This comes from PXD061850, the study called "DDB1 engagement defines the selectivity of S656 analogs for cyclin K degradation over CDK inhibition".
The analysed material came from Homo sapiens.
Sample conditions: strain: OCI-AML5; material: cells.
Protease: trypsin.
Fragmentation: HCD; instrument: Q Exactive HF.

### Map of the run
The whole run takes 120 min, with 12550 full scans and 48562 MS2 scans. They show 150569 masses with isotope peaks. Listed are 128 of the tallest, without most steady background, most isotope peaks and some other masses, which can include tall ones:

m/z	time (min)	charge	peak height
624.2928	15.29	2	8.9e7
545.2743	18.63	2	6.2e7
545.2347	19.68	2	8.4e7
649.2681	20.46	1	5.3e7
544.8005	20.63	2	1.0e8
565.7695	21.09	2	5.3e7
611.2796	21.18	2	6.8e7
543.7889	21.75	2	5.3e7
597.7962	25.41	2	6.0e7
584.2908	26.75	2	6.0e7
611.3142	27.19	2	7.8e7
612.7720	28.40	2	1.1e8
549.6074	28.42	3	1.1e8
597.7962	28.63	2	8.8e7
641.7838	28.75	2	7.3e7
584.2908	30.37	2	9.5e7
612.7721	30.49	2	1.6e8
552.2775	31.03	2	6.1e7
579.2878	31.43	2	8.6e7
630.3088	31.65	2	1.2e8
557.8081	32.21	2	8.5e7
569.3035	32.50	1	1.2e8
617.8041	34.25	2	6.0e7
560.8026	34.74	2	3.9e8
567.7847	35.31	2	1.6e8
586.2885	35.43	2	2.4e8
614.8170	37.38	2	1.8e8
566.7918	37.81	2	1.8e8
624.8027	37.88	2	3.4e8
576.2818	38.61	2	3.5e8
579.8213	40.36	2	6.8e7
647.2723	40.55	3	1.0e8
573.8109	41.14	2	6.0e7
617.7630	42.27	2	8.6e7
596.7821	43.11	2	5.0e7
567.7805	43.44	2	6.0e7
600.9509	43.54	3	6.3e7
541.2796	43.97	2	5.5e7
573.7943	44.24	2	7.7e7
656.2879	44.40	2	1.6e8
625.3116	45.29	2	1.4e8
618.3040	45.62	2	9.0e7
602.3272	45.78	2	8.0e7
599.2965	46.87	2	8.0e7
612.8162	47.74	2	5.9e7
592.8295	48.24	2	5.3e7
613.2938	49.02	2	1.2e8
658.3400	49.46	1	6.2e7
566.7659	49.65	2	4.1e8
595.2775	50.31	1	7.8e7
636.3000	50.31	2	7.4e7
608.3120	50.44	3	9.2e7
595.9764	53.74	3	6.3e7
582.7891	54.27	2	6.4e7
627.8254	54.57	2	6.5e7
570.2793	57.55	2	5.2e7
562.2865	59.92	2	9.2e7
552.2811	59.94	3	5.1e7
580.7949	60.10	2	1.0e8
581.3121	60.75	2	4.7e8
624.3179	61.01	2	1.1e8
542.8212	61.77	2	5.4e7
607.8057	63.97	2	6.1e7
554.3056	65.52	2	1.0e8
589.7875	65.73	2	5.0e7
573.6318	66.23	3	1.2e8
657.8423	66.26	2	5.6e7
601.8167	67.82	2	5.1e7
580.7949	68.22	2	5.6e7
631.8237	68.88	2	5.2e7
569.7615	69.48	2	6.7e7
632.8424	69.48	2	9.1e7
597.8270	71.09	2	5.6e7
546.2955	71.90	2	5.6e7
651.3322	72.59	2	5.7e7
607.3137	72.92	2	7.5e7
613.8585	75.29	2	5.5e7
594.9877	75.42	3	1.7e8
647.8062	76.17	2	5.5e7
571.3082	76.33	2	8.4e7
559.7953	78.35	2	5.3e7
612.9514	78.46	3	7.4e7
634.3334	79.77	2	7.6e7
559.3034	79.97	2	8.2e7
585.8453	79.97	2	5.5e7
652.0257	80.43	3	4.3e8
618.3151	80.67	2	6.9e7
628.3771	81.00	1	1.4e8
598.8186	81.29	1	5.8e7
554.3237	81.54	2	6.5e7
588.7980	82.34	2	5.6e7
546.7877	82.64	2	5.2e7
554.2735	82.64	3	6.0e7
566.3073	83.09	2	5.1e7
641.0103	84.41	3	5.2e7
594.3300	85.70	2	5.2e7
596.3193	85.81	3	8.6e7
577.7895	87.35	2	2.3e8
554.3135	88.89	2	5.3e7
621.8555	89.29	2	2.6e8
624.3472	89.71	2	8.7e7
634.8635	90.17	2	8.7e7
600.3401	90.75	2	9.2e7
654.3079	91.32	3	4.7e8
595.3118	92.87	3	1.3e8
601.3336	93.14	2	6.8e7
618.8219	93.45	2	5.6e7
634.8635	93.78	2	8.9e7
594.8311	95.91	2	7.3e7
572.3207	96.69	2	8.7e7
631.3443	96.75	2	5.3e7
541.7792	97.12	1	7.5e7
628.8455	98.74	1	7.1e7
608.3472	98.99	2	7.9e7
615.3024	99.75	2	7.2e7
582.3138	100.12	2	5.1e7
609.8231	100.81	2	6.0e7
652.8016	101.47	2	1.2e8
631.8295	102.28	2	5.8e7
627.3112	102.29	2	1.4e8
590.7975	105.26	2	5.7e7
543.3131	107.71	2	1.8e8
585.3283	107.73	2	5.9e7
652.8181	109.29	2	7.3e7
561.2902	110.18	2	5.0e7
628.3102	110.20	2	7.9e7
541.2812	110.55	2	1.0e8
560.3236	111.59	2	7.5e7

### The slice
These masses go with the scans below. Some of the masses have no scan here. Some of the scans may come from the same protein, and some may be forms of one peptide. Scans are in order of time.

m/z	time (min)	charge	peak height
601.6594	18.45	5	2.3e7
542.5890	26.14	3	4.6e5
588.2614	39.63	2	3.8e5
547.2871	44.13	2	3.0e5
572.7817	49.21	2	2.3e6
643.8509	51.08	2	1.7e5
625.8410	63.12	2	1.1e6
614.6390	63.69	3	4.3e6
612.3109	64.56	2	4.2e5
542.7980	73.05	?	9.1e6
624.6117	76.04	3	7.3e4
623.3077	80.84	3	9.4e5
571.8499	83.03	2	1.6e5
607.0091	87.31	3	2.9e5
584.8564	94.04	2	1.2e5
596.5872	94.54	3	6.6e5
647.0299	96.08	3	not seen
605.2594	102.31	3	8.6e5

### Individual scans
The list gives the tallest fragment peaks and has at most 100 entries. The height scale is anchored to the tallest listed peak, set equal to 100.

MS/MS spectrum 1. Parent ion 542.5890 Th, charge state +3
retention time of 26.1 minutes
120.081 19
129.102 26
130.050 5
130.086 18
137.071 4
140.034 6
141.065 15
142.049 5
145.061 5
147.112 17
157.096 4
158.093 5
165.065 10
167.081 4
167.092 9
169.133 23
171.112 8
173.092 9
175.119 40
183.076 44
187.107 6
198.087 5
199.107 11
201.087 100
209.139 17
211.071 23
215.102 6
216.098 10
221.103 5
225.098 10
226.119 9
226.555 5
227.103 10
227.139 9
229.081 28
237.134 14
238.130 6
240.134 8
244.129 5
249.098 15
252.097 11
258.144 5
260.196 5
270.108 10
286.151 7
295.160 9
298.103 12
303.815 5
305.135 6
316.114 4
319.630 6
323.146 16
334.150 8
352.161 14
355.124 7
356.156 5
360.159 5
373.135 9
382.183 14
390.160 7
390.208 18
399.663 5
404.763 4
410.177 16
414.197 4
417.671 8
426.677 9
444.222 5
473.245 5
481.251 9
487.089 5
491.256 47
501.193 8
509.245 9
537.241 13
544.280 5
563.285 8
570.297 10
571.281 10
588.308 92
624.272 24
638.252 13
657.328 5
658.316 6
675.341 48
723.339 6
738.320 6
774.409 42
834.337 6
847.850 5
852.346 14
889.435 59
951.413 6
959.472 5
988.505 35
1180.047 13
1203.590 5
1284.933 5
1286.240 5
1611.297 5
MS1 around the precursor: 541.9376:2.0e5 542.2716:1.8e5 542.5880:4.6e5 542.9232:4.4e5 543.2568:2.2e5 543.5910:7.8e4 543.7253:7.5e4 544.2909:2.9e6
Proposed sequence: [Delta:H(2)C(2)]-DSSGQHVDVSPTSQR - strong
Ion assignments: y_1 = 175.119, y_3 = 390.208, y_4 = 491.256, y_5 = 588.308, y_6 = 675.341, y_7 = 774.409, y_8 = 889.435, y_9 = 988.505, y_10^2 = 563.285, b_1 = 142.049, b_2 = 229.081, b_3 = 316.114, b_4 = 373.135, b_5 = 501.193, b_6 = 638.252, b_6^2 = 319.630, b_8 = 852.346, b_8^2 = 426.677, b_9 = 951.413, y_1-17 = 158.093, y_2-17 = 286.151, y_4-18 = 473.245, y_5-18 = 570.297, y_5-17 = 571.281, y_6-18 = 657.328, y_6-17 = 658.316, b_2-18 = 211.071, b_3-18 = 298.103, b_4-18 = 355.124, b_7-18^2 = 360.159, b_8-18 = 834.337, b_8-18^2 = 417.671, a_2 = 201.087, int. SG = 145.061, int. PT-28 = 171.112, int. VS = 187.107, int. SQ-18 = 198.087, int. PT = 199.107, int. HV-28 = 209.139, int. VD = 215.102, int. SQ = 216.098, int. HV = 237.134, int. GQH = 323.146, int. HVD = 352.161, int. SGQH = 410.177, int. PTSQ = 414.197

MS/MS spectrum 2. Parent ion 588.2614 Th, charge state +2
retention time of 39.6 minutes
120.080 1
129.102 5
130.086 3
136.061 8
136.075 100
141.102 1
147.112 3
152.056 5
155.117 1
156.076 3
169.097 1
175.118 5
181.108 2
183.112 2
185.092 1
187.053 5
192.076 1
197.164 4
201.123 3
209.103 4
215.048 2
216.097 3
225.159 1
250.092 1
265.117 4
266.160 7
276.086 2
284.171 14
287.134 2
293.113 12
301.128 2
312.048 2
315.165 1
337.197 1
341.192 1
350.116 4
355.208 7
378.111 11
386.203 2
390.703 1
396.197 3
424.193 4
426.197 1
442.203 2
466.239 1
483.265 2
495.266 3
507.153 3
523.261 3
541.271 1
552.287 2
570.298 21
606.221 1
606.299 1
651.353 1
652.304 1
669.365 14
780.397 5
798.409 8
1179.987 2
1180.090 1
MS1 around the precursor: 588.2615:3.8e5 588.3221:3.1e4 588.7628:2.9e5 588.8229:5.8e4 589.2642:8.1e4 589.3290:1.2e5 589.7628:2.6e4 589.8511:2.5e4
Proposed sequence: C[Pyro-carbamidomethyl]AYEVSQAHK - moderate
Ion assignments: y_1 = 147.112, y_2 = 284.171, y_3 = 355.208, y_4 = 483.265, y_5 = 570.298, y_6 = 669.365, y_7 = 798.409, b_2 = 215.048, b_3 = 378.111, b_4 = 507.153, b_5 = 606.221, y_1-18 = 129.102, y_1-17 = 130.086, y_2-18 = 266.160, y_3-18 = 337.197, y_4-17 = 466.239, y_5-18 = 552.287, y_6-18 = 651.353, y_7-18 = 780.397, y_7-18^2 = 390.703, a_2 = 187.053, a_3 = 350.116, int. AH-28 = 181.108, int. AH = 209.103, int. SQ = 216.097, int. YE-28 = 265.117, int. SQA = 287.134, int. YE = 293.113, int. VSQ = 315.165, int. VSQA = 386.203, int. SQAH = 424.193, Imm-Y = 136.075

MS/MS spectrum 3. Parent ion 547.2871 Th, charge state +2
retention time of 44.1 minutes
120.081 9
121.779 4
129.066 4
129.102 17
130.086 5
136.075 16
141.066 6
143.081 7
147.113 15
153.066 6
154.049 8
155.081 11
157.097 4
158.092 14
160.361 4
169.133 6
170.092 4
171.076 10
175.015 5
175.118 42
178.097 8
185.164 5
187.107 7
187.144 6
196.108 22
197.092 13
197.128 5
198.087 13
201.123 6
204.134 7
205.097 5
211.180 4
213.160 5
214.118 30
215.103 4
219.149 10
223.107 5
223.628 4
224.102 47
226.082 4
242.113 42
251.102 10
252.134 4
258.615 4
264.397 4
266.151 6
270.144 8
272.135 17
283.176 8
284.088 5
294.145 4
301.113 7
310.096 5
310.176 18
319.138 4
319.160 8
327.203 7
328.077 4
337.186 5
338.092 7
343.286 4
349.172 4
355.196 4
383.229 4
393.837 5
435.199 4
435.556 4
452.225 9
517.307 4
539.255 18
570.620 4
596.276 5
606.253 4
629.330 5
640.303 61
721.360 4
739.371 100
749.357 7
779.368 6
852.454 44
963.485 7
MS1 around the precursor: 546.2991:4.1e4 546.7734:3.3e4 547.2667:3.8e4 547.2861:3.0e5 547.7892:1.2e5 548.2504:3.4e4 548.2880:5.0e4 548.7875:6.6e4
Proposed sequence: [Delta:H(2)C(2)]-NTIVTSYNR - strong
Ion assignments: y_1 = 175.118, y_3 = 452.225, y_4 = 539.255, y_5 = 640.303, y_6 = 739.371, y_7 = 852.454, b_1 = 141.066, b_2 = 242.113, b_3 = 355.196, y_1-17 = 158.092, y_2-17 = 272.135, y_3-17 = 435.199, y_6-18 = 721.360, b_2-18 = 224.102, b_3-18 = 337.186, a_2 = 214.118, a_3 = 327.203, int. IV-28 = 185.164, int. VT = 201.123, int. IV = 213.160, int. SY-28 = 223.107, int. SY = 251.102, Imm-Y = 136.075

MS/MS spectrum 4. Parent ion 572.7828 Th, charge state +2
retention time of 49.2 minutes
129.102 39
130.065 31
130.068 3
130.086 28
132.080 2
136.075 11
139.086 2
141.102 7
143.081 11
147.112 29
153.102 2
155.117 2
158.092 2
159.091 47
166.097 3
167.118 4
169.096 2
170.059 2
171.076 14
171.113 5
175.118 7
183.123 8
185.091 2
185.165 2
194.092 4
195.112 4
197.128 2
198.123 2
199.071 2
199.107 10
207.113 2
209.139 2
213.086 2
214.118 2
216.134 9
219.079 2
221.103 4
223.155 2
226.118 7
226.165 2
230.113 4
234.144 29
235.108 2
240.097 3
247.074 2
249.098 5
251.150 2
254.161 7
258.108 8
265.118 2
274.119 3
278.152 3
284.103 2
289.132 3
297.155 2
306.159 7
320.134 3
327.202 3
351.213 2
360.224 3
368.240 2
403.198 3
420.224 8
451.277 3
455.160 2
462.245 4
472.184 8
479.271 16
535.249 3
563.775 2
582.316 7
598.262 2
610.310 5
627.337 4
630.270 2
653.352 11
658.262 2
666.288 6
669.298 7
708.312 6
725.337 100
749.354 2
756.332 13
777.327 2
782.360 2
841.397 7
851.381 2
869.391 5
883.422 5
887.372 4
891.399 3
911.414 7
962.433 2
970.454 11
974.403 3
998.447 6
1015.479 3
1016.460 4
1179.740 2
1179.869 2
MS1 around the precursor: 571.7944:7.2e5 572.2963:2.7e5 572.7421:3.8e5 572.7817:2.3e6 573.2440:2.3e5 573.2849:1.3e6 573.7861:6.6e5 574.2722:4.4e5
Proposed sequence: [Delta:H(2)C(2)]-RAPQMDWSK - strong
Ion assignments: y_1 = 147.112, y_2 = 234.144, y_3 = 420.224, y_4 = 535.249, y_5 = 666.288, y_7 = 891.399, y_8 = 962.433, b_1 = 183.123, b_2 = 254.161, b_3 = 351.213, b_4 = 479.271, b_5 = 610.310, b_6 = 725.337, b_7 = 911.414, b_8 = 998.447, y_1-18 = 129.102, y_1-17 = 130.086, y_2-18 = 216.134, y_3-17 = 403.198, y_6-17 = 777.327, b_4-17 = 462.245, b_6-17 = 708.312, a_2 = 226.165, a_4 = 451.277, a_5 = 582.316, a_7 = 883.422, a_8 = 970.454, precursor-18^2 = 563.775, int. AP-28 = 141.102, int. AP = 169.096, int. PQ-28 = 198.123, int. MD-28 = 219.079, int. PQ = 226.118, int. MD = 247.074, int. WS = 274.119, int. APQ = 297.155, int. PQMD = 472.184, int. PQMDW = 658.262, Imm-W = 159.091

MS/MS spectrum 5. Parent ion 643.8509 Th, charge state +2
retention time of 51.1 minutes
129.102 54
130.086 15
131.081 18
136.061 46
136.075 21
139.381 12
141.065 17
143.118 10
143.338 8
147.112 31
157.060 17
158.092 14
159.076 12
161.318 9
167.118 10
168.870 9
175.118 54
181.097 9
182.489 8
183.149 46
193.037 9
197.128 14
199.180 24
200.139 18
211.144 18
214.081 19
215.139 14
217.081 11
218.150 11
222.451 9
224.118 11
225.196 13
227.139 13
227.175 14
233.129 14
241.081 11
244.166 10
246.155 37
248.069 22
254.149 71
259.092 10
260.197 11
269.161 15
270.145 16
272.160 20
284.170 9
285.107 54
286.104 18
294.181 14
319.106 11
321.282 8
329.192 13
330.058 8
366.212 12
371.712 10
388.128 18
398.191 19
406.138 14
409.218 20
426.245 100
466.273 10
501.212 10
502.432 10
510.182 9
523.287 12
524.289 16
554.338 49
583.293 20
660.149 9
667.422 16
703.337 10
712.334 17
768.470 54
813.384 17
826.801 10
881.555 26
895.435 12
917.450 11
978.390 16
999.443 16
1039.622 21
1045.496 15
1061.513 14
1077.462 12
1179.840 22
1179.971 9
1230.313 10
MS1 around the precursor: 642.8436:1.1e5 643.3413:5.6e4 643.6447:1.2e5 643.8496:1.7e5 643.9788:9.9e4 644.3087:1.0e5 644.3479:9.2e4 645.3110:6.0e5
Proposed sequence: SC[Carbamidomethyl]GTLTLKPPGR - very strong
Ion assignments: y_1 = 175.118, y_3 = 329.192, y_4 = 426.245, y_5 = 554.338, y_6 = 667.422, y_7 = 768.470, y_8 = 881.555, y_10 = 1039.622, b_2 = 248.069, b_4 = 406.138, y_1-17 = 158.092, y_4-17 = 409.218, b_4-18 = 388.128, b_5-18 = 501.212, int. C[Carbamidomethyl]GT = 319.106
Likely also present: GTILISSEEGETEANNHK/3 at m/z 643.64, with y_1 = 147.112, b_2 = 159.076, b_3 = 272.160, y_2 = 284.170, y_5 = 583.293, y_6 = 712.334, y_7 = 813.384, y_9 = 999.443

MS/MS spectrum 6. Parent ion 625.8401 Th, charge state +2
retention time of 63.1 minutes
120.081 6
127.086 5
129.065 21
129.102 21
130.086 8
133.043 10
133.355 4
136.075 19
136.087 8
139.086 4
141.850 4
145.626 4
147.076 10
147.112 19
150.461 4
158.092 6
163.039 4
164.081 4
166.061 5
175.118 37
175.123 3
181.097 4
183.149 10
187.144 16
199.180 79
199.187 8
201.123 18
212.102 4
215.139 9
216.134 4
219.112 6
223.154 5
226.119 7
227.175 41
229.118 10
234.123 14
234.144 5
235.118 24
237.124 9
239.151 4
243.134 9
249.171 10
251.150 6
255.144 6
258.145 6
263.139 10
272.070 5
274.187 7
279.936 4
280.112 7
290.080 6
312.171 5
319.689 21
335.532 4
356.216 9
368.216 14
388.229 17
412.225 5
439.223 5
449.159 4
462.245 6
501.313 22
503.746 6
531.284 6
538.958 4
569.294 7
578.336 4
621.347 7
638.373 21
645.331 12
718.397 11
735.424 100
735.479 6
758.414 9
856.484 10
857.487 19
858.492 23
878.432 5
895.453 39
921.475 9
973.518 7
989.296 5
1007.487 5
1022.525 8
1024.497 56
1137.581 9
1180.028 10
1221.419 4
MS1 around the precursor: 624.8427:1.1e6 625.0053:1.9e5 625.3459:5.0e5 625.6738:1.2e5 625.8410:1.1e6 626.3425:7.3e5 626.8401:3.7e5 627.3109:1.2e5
Proposed sequence: LLEC[Carbamidomethyl]PHLNVR - very strong
Ion assignments: y_1 = 175.118, y_2 = 274.187, y_3 = 388.229, y_4 = 501.313, y_5 = 638.373, y_5^2 = 319.689, y_6 = 735.424, y_6^2 = 368.216, y_7 = 895.453, y_8 = 1024.497, y_9 = 1137.581, y_9^2 = 569.294, b_2 = 227.175, b_3 = 356.216, y_1-17 = 158.092, y_5-17 = 621.347, y_6-17 = 718.397, y_7-17 = 878.432, y_8-18^2 = 503.746, a_2 = 199.180, int. LE-28 = 215.139, int. HL-28 = 223.154, int. PH = 235.118, int. LE = 243.134, int. HL = 251.150, int. EC[Carbamidomethyl]-18 = 272.070, int. EC[Carbamidomethyl] = 290.080, int. PHLN = 462.245, Imm-C(cam) = 133.043

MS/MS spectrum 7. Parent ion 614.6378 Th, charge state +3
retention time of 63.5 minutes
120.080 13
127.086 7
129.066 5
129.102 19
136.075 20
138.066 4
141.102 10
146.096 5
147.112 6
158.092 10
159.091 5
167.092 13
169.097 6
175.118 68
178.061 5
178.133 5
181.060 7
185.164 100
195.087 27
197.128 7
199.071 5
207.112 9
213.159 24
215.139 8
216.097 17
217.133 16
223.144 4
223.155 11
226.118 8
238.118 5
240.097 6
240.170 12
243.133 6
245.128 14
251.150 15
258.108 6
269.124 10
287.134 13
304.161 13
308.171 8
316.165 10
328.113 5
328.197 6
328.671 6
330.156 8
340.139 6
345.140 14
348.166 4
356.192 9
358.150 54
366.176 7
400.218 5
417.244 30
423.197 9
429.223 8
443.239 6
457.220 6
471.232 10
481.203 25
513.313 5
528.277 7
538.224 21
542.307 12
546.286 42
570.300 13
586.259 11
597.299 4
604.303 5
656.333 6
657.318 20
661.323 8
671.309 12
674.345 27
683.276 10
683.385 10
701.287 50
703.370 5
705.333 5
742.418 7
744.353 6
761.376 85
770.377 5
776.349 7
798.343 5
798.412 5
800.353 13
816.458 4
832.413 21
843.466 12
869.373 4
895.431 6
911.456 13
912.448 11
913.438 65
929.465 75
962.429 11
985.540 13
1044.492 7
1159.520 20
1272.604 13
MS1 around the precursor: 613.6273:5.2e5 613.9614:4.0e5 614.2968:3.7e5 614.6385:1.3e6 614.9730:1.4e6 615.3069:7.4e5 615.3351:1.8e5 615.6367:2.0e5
Proposed sequence: IVYGHLDDPASQEIER - very strong
Ion assignments: y_1 = 175.118, y_2 = 304.161, y_3 = 417.244, y_4 = 546.286, y_5 = 674.345, y_6 = 761.376, y_7 = 832.413, y_8 = 929.465, y_9 = 1044.492, y_10 = 1159.520, y_11 = 1272.604, y_12^2 = 705.333, b_2 = 213.159, b_5 = 570.300, b_6 = 683.385, b_7 = 798.412, b_8 = 913.438, b_8^2 = 457.220, y_1-17 = 158.092, y_2-17 = 287.134, y_3-17 = 400.218, y_4-18 = 528.277, y_5-18 = 656.333, y_5-17 = 657.318, y_5-18^2 = 328.671, y_6-17 = 744.353, y_8-18 = 911.456, y_8-17 = 912.448, b_8-18 = 895.431, a_2 = 185.164, a_5 = 542.307, int. PA-28 = 141.102, int. GH-28 = 167.092, int. PA = 169.097, int. GH = 195.087, int. EI-28 = 215.139, int. SQ = 216.097, int. HL-28 = 223.155, int. QE-18 = 240.097, int. EI = 243.133, int. HL = 251.150, int. QE = 258.108, int. GHL = 308.171, int. DDP = 328.113, int. SQE = 345.140, int. YGH = 358.150, int. HLD = 366.176, int. GHLD = 423.197, int. YGHL = 471.232, int. HLDD = 481.203, Imm-Y = 136.075

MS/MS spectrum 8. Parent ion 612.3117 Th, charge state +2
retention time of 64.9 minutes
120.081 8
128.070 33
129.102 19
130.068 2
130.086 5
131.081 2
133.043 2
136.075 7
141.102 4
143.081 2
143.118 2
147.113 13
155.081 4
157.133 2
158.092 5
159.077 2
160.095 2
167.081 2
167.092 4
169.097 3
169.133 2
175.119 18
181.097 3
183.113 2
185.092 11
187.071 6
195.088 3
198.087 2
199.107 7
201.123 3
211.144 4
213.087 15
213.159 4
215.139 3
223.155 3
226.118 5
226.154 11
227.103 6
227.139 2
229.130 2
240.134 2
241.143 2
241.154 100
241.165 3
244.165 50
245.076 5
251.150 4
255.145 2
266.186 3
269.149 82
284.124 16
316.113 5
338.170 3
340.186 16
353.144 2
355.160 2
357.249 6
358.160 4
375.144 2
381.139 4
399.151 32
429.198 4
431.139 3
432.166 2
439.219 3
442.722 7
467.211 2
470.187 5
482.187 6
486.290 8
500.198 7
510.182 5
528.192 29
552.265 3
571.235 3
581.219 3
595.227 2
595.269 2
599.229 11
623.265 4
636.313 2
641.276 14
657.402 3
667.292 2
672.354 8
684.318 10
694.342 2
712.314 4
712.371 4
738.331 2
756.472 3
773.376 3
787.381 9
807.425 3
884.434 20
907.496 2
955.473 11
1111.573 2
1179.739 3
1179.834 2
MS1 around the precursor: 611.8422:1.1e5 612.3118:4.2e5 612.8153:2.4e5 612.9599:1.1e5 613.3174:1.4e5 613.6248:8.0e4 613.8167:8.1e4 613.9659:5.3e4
Proposed sequence: [Delta:H(2)C(2)]-LEAPDADELPK - strong
Ion assignments: y_1 = 147.113, y_2 = 244.165, y_3 = 357.249, y_4 = 486.290, y_6 = 672.354, y_7 = 787.381, y_8 = 884.434, y_8^2 = 442.722, y_9 = 955.473, b_2 = 269.149, b_3 = 340.186, b_5 = 552.265, b_7 = 738.331, y_1-18 = 129.102, y_1-17 = 130.086, y_2-18 = 226.154, y_2-17 = 227.139, a_2 = 241.154, int. AP-28 = 141.102, int. DA-28 = 159.077, int. AP = 169.097, int. PD-28 = 185.092, int. DA = 187.071, int. LP = 211.144, int. PD = 213.087, int. DE = 245.076, int. APD = 284.124, int. ADE = 316.113, int. APDA = 355.160, int. DEL = 358.160, int. PDAD = 399.151, int. ADEL = 429.198, int. DADE = 431.139, int. PDADE = 528.192, int. PDADEL = 641.276

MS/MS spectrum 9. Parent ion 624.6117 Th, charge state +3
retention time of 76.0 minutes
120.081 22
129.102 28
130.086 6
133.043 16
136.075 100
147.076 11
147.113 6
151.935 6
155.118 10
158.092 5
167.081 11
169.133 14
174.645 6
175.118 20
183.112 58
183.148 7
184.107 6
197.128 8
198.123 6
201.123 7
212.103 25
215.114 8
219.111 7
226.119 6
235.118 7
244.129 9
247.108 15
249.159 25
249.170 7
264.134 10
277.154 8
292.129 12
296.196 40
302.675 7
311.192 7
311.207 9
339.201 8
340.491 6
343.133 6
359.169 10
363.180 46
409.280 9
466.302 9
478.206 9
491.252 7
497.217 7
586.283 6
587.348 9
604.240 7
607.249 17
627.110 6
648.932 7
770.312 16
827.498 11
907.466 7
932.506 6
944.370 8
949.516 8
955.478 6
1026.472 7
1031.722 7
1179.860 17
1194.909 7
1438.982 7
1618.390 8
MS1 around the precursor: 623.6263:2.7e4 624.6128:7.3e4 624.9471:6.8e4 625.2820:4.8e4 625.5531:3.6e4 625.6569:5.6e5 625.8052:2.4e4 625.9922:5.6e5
Proposed sequence: [Delta:H(2)C(2)]-VGLIGSC[Carbamidomethyl]TNSSYEDMGR - strong
Ion assignments: y_1 = 175.118, y_3 = 363.180, y_4 = 478.206, y_5 = 607.249, y_6 = 770.312, y_8 = 944.370, b_2 = 183.112, b_3 = 296.196, b_4 = 409.280, b_5 = 466.302, y_1-17 = 158.092, y_2-17 = 215.114, a_2 = 155.118, Imm-C(cam) = 133.043, Imm-Y = 136.075

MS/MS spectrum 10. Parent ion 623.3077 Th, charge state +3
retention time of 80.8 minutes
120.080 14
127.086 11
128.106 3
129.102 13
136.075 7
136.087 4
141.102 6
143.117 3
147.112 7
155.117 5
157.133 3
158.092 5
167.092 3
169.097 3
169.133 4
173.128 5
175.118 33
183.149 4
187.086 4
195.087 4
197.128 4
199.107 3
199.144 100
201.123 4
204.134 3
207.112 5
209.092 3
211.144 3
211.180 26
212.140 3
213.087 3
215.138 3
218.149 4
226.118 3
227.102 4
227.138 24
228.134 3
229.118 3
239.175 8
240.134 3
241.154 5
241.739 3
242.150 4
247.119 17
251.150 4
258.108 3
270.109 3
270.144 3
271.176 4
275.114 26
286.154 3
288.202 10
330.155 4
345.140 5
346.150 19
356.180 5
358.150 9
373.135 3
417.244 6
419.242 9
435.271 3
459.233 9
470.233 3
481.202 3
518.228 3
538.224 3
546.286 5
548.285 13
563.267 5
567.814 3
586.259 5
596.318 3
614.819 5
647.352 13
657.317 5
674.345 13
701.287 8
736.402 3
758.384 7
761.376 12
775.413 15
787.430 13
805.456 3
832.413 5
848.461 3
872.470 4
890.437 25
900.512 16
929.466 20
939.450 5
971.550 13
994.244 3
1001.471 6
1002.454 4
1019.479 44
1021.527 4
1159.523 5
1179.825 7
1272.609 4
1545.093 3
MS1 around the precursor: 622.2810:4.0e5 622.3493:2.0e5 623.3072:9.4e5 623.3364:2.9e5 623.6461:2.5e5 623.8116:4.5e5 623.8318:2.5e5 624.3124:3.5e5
Compared with scan 7, this peptide measures about 26.01 Da heavier. Shared peaks include scan 7's y_3, y_4, y_5, y_6, y_7, y_8, y_10 and y_11. Shifted by that mass, divided by the ion's charge: that scan's b_2 to 239.175, b_5 to 596.318, b_8 to 939.450, b_8^2 to 470.233.
Proposed sequence: [Delta:H(2)C(2)]-IVYGHLDDPASQEIER - strong
Ion assignments: y_1 = 175.118, y_3 = 417.244, y_4 = 546.286, y_5 = 674.345, y_6 = 761.376, y_7 = 832.413, y_8 = 929.466, y_10 = 1159.523, y_11 = 1272.609, b_2 = 239.175, b_5 = 596.318, b_8 = 939.450, b_8^2 = 470.233, y_1-17 = 158.092, y_5-17 = 657.317, a_2 = 211.180, int. SQE = 345.140, int. YGH = 358.150, int. HLDD = 481.202, Imm-Y = 136.075

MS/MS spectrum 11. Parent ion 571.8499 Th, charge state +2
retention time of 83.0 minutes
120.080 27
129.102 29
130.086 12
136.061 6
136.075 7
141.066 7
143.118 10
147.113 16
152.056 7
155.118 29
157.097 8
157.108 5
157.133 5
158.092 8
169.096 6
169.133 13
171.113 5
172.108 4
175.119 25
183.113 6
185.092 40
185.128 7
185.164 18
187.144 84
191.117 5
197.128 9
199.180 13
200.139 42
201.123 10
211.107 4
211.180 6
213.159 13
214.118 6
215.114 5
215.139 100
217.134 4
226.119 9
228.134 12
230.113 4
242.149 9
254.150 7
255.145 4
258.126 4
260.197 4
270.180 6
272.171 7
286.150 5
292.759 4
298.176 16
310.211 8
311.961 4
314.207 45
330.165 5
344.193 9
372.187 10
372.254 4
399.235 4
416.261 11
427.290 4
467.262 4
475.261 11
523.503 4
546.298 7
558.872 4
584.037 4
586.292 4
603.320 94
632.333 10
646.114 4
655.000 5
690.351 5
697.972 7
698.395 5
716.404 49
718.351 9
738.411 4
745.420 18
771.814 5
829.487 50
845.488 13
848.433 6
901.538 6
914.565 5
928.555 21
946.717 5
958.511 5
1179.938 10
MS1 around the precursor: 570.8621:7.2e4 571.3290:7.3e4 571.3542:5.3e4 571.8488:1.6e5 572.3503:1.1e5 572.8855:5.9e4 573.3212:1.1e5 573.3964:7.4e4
Proposed sequence: TLVLIGASGVGR - very strong
Ion assignments: y_1 = 175.119, y_5 = 475.261, y_6 = 546.298, y_7 = 603.320, y_8 = 716.404, y_9 = 829.487, y_10 = 928.555, b_2 = 215.139, b_3 = 314.207, b_4 = 427.290, y_1-18 = 157.108, y_1-17 = 158.092, y_2-17 = 215.114, y_7-17 = 586.292, y_8-18 = 698.395, b_2-18 = 197.128, a_2 = 187.144, int. GV-28 = 129.102, int. IG-28 = 143.118, int. GV = 157.097, int. IG = 171.113, int. LV-28 = 185.164, int. LV = 213.159, int. GVG = 214.118, int. IGA = 242.149

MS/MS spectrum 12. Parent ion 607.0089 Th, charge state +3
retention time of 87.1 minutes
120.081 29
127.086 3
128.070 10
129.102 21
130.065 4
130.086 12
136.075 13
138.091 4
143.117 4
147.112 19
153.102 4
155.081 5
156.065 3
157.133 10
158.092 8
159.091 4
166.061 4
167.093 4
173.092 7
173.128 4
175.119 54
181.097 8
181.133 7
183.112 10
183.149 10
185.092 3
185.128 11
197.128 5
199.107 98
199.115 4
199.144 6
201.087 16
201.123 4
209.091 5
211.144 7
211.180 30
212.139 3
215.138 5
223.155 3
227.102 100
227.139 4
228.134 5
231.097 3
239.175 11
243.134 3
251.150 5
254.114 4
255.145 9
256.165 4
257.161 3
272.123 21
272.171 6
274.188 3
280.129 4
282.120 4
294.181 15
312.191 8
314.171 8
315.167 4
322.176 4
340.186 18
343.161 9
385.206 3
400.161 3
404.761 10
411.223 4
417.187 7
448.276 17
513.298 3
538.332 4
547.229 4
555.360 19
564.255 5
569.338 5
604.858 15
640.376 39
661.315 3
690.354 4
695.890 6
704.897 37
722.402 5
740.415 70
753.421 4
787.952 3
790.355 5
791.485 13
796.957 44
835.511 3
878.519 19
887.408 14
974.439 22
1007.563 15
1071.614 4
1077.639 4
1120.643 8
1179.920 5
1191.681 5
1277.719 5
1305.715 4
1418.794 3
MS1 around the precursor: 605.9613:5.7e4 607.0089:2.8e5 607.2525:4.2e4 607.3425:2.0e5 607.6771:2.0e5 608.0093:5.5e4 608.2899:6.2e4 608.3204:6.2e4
Proposed sequence: [Delta:H(2)C(2)]-EALAEAALESPRPALVR - strong
Ion assignments: y_1 = 175.119, y_2 = 274.188, y_5 = 555.360, y_7^2 = 404.761, y_8^2 = 448.276, y_10^2 = 569.338, y_11^2 = 604.858, y_12^2 = 640.376, y_13^2 = 704.897, y_14^2 = 740.415, y_15^2 = 796.957, b_1 = 156.065, b_2 = 227.102, b_3 = 340.186, b_4 = 411.223, y_1-17 = 158.092, y_2-17 = 257.161, y_5-17 = 538.332, y_7-17 = 791.485, y_8-17 = 878.519, y_9-17 = 1007.563, y_10-17 = 1120.643, y_11-17 = 1191.681, y_13-18^2 = 695.890, y_15-18^2 = 787.952, b_2-18 = 209.091, b_3-18 = 322.176, a_1 = 128.070, a_2 = 199.107, a_3 = 312.191, int. AL-28 = 157.133, int. AE-28 = 173.092, int. SP = 185.092, int. AL = 185.128, int. AE = 201.087, int. LE-28 = 215.138, int. LE = 243.134, int. AEA-18 = 254.114, int. ALA = 256.165, int. AEA = 272.123, int. LAE = 314.171, int. AEAA = 343.161, int. ALAE = 385.206

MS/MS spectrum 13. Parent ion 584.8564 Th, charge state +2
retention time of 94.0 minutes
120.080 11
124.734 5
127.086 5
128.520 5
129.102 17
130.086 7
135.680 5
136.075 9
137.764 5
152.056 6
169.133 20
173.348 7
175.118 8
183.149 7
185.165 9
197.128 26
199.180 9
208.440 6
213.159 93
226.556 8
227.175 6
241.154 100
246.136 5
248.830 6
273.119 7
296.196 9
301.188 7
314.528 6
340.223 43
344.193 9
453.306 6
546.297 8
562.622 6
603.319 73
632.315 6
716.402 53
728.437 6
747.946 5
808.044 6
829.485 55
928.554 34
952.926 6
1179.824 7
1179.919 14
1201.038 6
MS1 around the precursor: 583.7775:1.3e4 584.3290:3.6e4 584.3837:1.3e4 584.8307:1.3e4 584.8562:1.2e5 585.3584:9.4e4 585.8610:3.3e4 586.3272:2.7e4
Relative to scan 11, this peptide measures about 26.01 Da heavier. Shared peaks include scan 11's y_1, y_6, y_7, y_8, y_9 and y_10. Shifted by that mass: scan 11's b_2 to 241.154, b_3 to 340.223, b_4 to 453.306.
Proposed sequence: [Delta:H(2)C(2)]-TLVLIGASGVGR - moderate
Ion assignments: y_1 = 175.118, y_6 = 546.297, y_7 = 603.319, y_8 = 716.402, y_9 = 829.485, y_10 = 928.554, b_2 = 241.154, b_3 = 340.223, b_4 = 453.306, a_2 = 213.159, int. LI-28 = 199.180, int. LI = 227.175, int. GASG = 273.119

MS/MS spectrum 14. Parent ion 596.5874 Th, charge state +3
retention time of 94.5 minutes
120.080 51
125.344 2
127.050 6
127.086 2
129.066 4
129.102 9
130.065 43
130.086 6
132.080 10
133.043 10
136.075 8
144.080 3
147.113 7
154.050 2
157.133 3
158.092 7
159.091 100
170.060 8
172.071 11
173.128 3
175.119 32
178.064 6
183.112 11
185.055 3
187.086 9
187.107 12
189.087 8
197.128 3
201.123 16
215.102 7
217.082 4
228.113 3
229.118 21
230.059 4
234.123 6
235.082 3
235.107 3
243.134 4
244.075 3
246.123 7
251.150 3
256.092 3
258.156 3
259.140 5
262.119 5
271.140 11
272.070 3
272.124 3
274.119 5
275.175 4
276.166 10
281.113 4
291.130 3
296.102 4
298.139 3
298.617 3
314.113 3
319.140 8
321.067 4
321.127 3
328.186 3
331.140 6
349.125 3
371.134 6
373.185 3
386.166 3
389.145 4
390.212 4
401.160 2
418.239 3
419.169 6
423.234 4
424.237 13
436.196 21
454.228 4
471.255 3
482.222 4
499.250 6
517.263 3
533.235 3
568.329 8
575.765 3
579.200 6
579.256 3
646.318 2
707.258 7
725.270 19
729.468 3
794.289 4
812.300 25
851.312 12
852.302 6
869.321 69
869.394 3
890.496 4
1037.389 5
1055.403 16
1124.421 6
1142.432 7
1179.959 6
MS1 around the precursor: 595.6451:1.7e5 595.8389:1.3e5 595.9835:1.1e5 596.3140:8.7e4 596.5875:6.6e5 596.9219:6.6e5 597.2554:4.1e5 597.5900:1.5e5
Proposed sequence: LDVGNFSWGSEC[Carbamidomethyl]C[Carbamidomethyl]TR - very strong
Ion assignments: y_1 = 175.119, y_2 = 276.166, y_3 = 436.196, y_4^2 = 298.617, y_5 = 725.270, y_6 = 812.300, y_7 = 869.321, y_8 = 1055.403, y_9 = 1142.432, b_2 = 229.118, b_3 = 328.186, b_5 = 499.250, b_6 = 646.318, y_1-17 = 158.092, y_2-18 = 258.156, y_2-17 = 259.140, y_3-17 = 419.169, y_4-17 = 579.200, y_5-18 = 707.258, y_6-18 = 794.289, y_7-18 = 851.312, y_7-17 = 852.302, y_8-18 = 1037.389, y_9-18 = 1124.421, b_5-17 = 482.222, a_2 = 201.123, a_5 = 471.255, int. GN = 172.071, int. DV-28 = 187.107, int. SE-28 = 189.087, int. DV = 215.102, int. SE = 217.082, int. NF-28 = 234.123, int. FS = 235.107, int. SW-28 = 246.123, int. NF = 262.119, int. VGN = 271.140, int. DVG = 272.124, int. SW = 274.119, int. GNF = 319.140, int. C[Carbamidomethyl]C[Carbamidomethyl] = 321.067, int. SWG = 331.140, int. DVGN = 386.166, Imm-F = 120.080, Imm-C(cam) = 133.043, Imm-W = 159.091

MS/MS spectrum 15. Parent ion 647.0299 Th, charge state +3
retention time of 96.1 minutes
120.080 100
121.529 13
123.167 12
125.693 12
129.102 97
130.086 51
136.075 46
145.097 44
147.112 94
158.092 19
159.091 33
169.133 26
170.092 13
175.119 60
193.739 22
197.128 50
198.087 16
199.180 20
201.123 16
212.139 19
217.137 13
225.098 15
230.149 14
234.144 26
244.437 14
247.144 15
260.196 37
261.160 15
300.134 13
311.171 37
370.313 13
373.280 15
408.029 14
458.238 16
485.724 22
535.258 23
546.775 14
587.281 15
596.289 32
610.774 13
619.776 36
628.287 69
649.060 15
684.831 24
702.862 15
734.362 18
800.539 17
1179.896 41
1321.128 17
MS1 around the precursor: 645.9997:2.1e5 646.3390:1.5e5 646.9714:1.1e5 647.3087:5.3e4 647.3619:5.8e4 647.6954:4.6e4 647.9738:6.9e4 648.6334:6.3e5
Proposed sequence: [Delta:H(2)C(2)]-KGTM[Oxidation]TTGHNVADLVVILK - moderate
Ion assignments: y_1 = 147.112, y_2 = 260.196, y_3 = 373.280, b_2 = 212.139, b_9^2 = 485.724, b_10^2 = 535.258, b_12^2 = 628.287, b_13^2 = 684.831, b_14^2 = 734.362, y_1-18 = 129.102, y_1-17 = 130.086, b_12-17^2 = 619.776

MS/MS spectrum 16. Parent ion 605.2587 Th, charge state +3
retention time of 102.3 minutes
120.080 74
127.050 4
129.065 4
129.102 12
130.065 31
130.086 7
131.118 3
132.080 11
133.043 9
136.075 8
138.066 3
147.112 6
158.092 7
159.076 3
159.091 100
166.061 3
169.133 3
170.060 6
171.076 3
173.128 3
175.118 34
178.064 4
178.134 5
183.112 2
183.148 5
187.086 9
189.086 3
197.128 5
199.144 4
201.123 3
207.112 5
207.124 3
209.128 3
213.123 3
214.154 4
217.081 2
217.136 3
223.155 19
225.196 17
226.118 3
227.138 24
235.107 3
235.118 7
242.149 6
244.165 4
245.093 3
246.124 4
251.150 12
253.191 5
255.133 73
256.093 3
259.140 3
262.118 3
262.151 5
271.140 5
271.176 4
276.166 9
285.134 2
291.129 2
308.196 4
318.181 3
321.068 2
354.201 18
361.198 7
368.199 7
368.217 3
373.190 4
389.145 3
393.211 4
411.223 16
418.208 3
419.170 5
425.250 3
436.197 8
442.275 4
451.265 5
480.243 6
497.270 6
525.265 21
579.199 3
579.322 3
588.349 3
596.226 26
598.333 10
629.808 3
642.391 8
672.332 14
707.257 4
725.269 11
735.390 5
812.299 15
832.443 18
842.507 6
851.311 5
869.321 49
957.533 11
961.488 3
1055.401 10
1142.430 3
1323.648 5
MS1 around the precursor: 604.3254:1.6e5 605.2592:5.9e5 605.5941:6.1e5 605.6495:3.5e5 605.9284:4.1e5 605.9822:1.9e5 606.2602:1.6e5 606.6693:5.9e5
Against scan 14, this peptide measures about 26.01 Da heavier. Shared peaks include scan 14's y_1, y_2, y_3, y_5, y_6, y_7, y_8 and y_9. Shifted by that mass: scan 14's b_2 to 255.133, b_3 to 354.201, b_5 to 525.265, b_6 to 672.332.
Proposed sequence: [Delta:H(2)C(2)]-LDVGNFSWGSEC[Carbamidomethyl]C[Carbamidomethyl]TR - strong
Ion assignments: y_1 = 175.118, y_2 = 276.166, y_3 = 436.197, y_4 = 596.226, y_5 = 725.269, y_6 = 812.299, y_7 = 869.321, y_8 = 1055.401, y_9 = 1142.430, b_2 = 255.133, b_3 = 354.201, b_4 = 411.223, b_5 = 525.265, b_6 = 672.332, y_1-17 = 158.092, y_2-17 = 259.140, y_3-17 = 419.170, y_4-17 = 579.199, y_5-18 = 707.257, y_7-18 = 851.311, b_4-18 = 393.211, a_2 = 227.138, a_5 = 497.270, int. SE-28 = 189.086, int. FS-28 = 207.112, int. SE = 217.081, int. FS = 235.107, int. NF = 262.118, int. VGN = 271.140, int. C[Carbamidomethyl]C[Carbamidomethyl] = 321.068, int. VGNF = 418.208, Imm-F = 120.080, Imm-C(cam) = 133.043, Imm-W = 159.091

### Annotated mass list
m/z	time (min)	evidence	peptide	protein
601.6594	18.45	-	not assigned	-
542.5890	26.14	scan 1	[Delta:H(2)C(2)]-DSSGQHVDVSPTSQR	ACO2
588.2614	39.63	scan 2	C[Pyro-carbamidomethyl]AYEVSQAHK (uncertain)	STXBP3, if the peptide is right
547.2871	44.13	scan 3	[Delta:H(2)C(2)]-NTIVTSYNR	ACO2
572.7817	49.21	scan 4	[Delta:H(2)C(2)]-RAPQMDWSK	NHERF1
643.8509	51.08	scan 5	SC[Carbamidomethyl]GTLTLKPPGR	IPO4
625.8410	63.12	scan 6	LLEC[Carbamidomethyl]PHLNVR	IPO4
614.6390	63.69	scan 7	IVYGHLDDPASQEIER	ACO2
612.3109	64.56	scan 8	[Delta:H(2)C(2)]-LEAPDADELPK	ACO2
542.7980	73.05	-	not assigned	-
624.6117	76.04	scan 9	[Delta:H(2)C(2)]-VGLIGSC[Carbamidomethyl]TNSSYEDMGR	ACO2
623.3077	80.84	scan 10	[Delta:H(2)C(2)]-IVYGHLDDPASQEIER	ACO2
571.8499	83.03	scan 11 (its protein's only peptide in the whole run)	TLVLIGASGVGR	MPP1 (rests on one peptide)
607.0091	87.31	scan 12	[Delta:H(2)C(2)]-EALAEAALESPRPALVR	NHERF1
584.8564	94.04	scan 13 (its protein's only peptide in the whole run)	[Delta:H(2)C(2)]-TLVLIGASGVGR (uncertain)	MPP1, if the peptide is right (rests on one peptide)
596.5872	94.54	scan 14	LDVGNFSWGSEC[Carbamidomethyl]C[Carbamidomethyl]TR	RPS8
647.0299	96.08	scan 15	[Delta:H(2)C(2)]-KGTM[Oxidation]TTGHNVADLVVILK (uncertain)	ILF2, if the peptide is right
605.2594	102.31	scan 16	[Delta:H(2)C(2)]-LDVGNFSWGSEC[Carbamidomethyl]C[Carbamidomethyl]TR	RPS8

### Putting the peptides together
- Scans 1, 3, 7, 8, 9 and 10: 5 peptides of Aconitate hydratase, mitochondrial (ACO2, Q99798). These scans cover residues 69-84, 379-395, 466-474, 524-534 and 550-564 of its 780 residues.
- Scans 4 and 12: 2 peptides of Na(+)/H(+) exchange regulatory cofactor NHE-RF1 (NHERF1, O14745). These scans cover residues 271-287 and 342-350 of its 358 residues.
- Scans 5 and 6: 2 peptides of Importin-4 (IPO4, Q8TEX9). These scans cover residues 705-714 and 781-792 of its 1081 residues.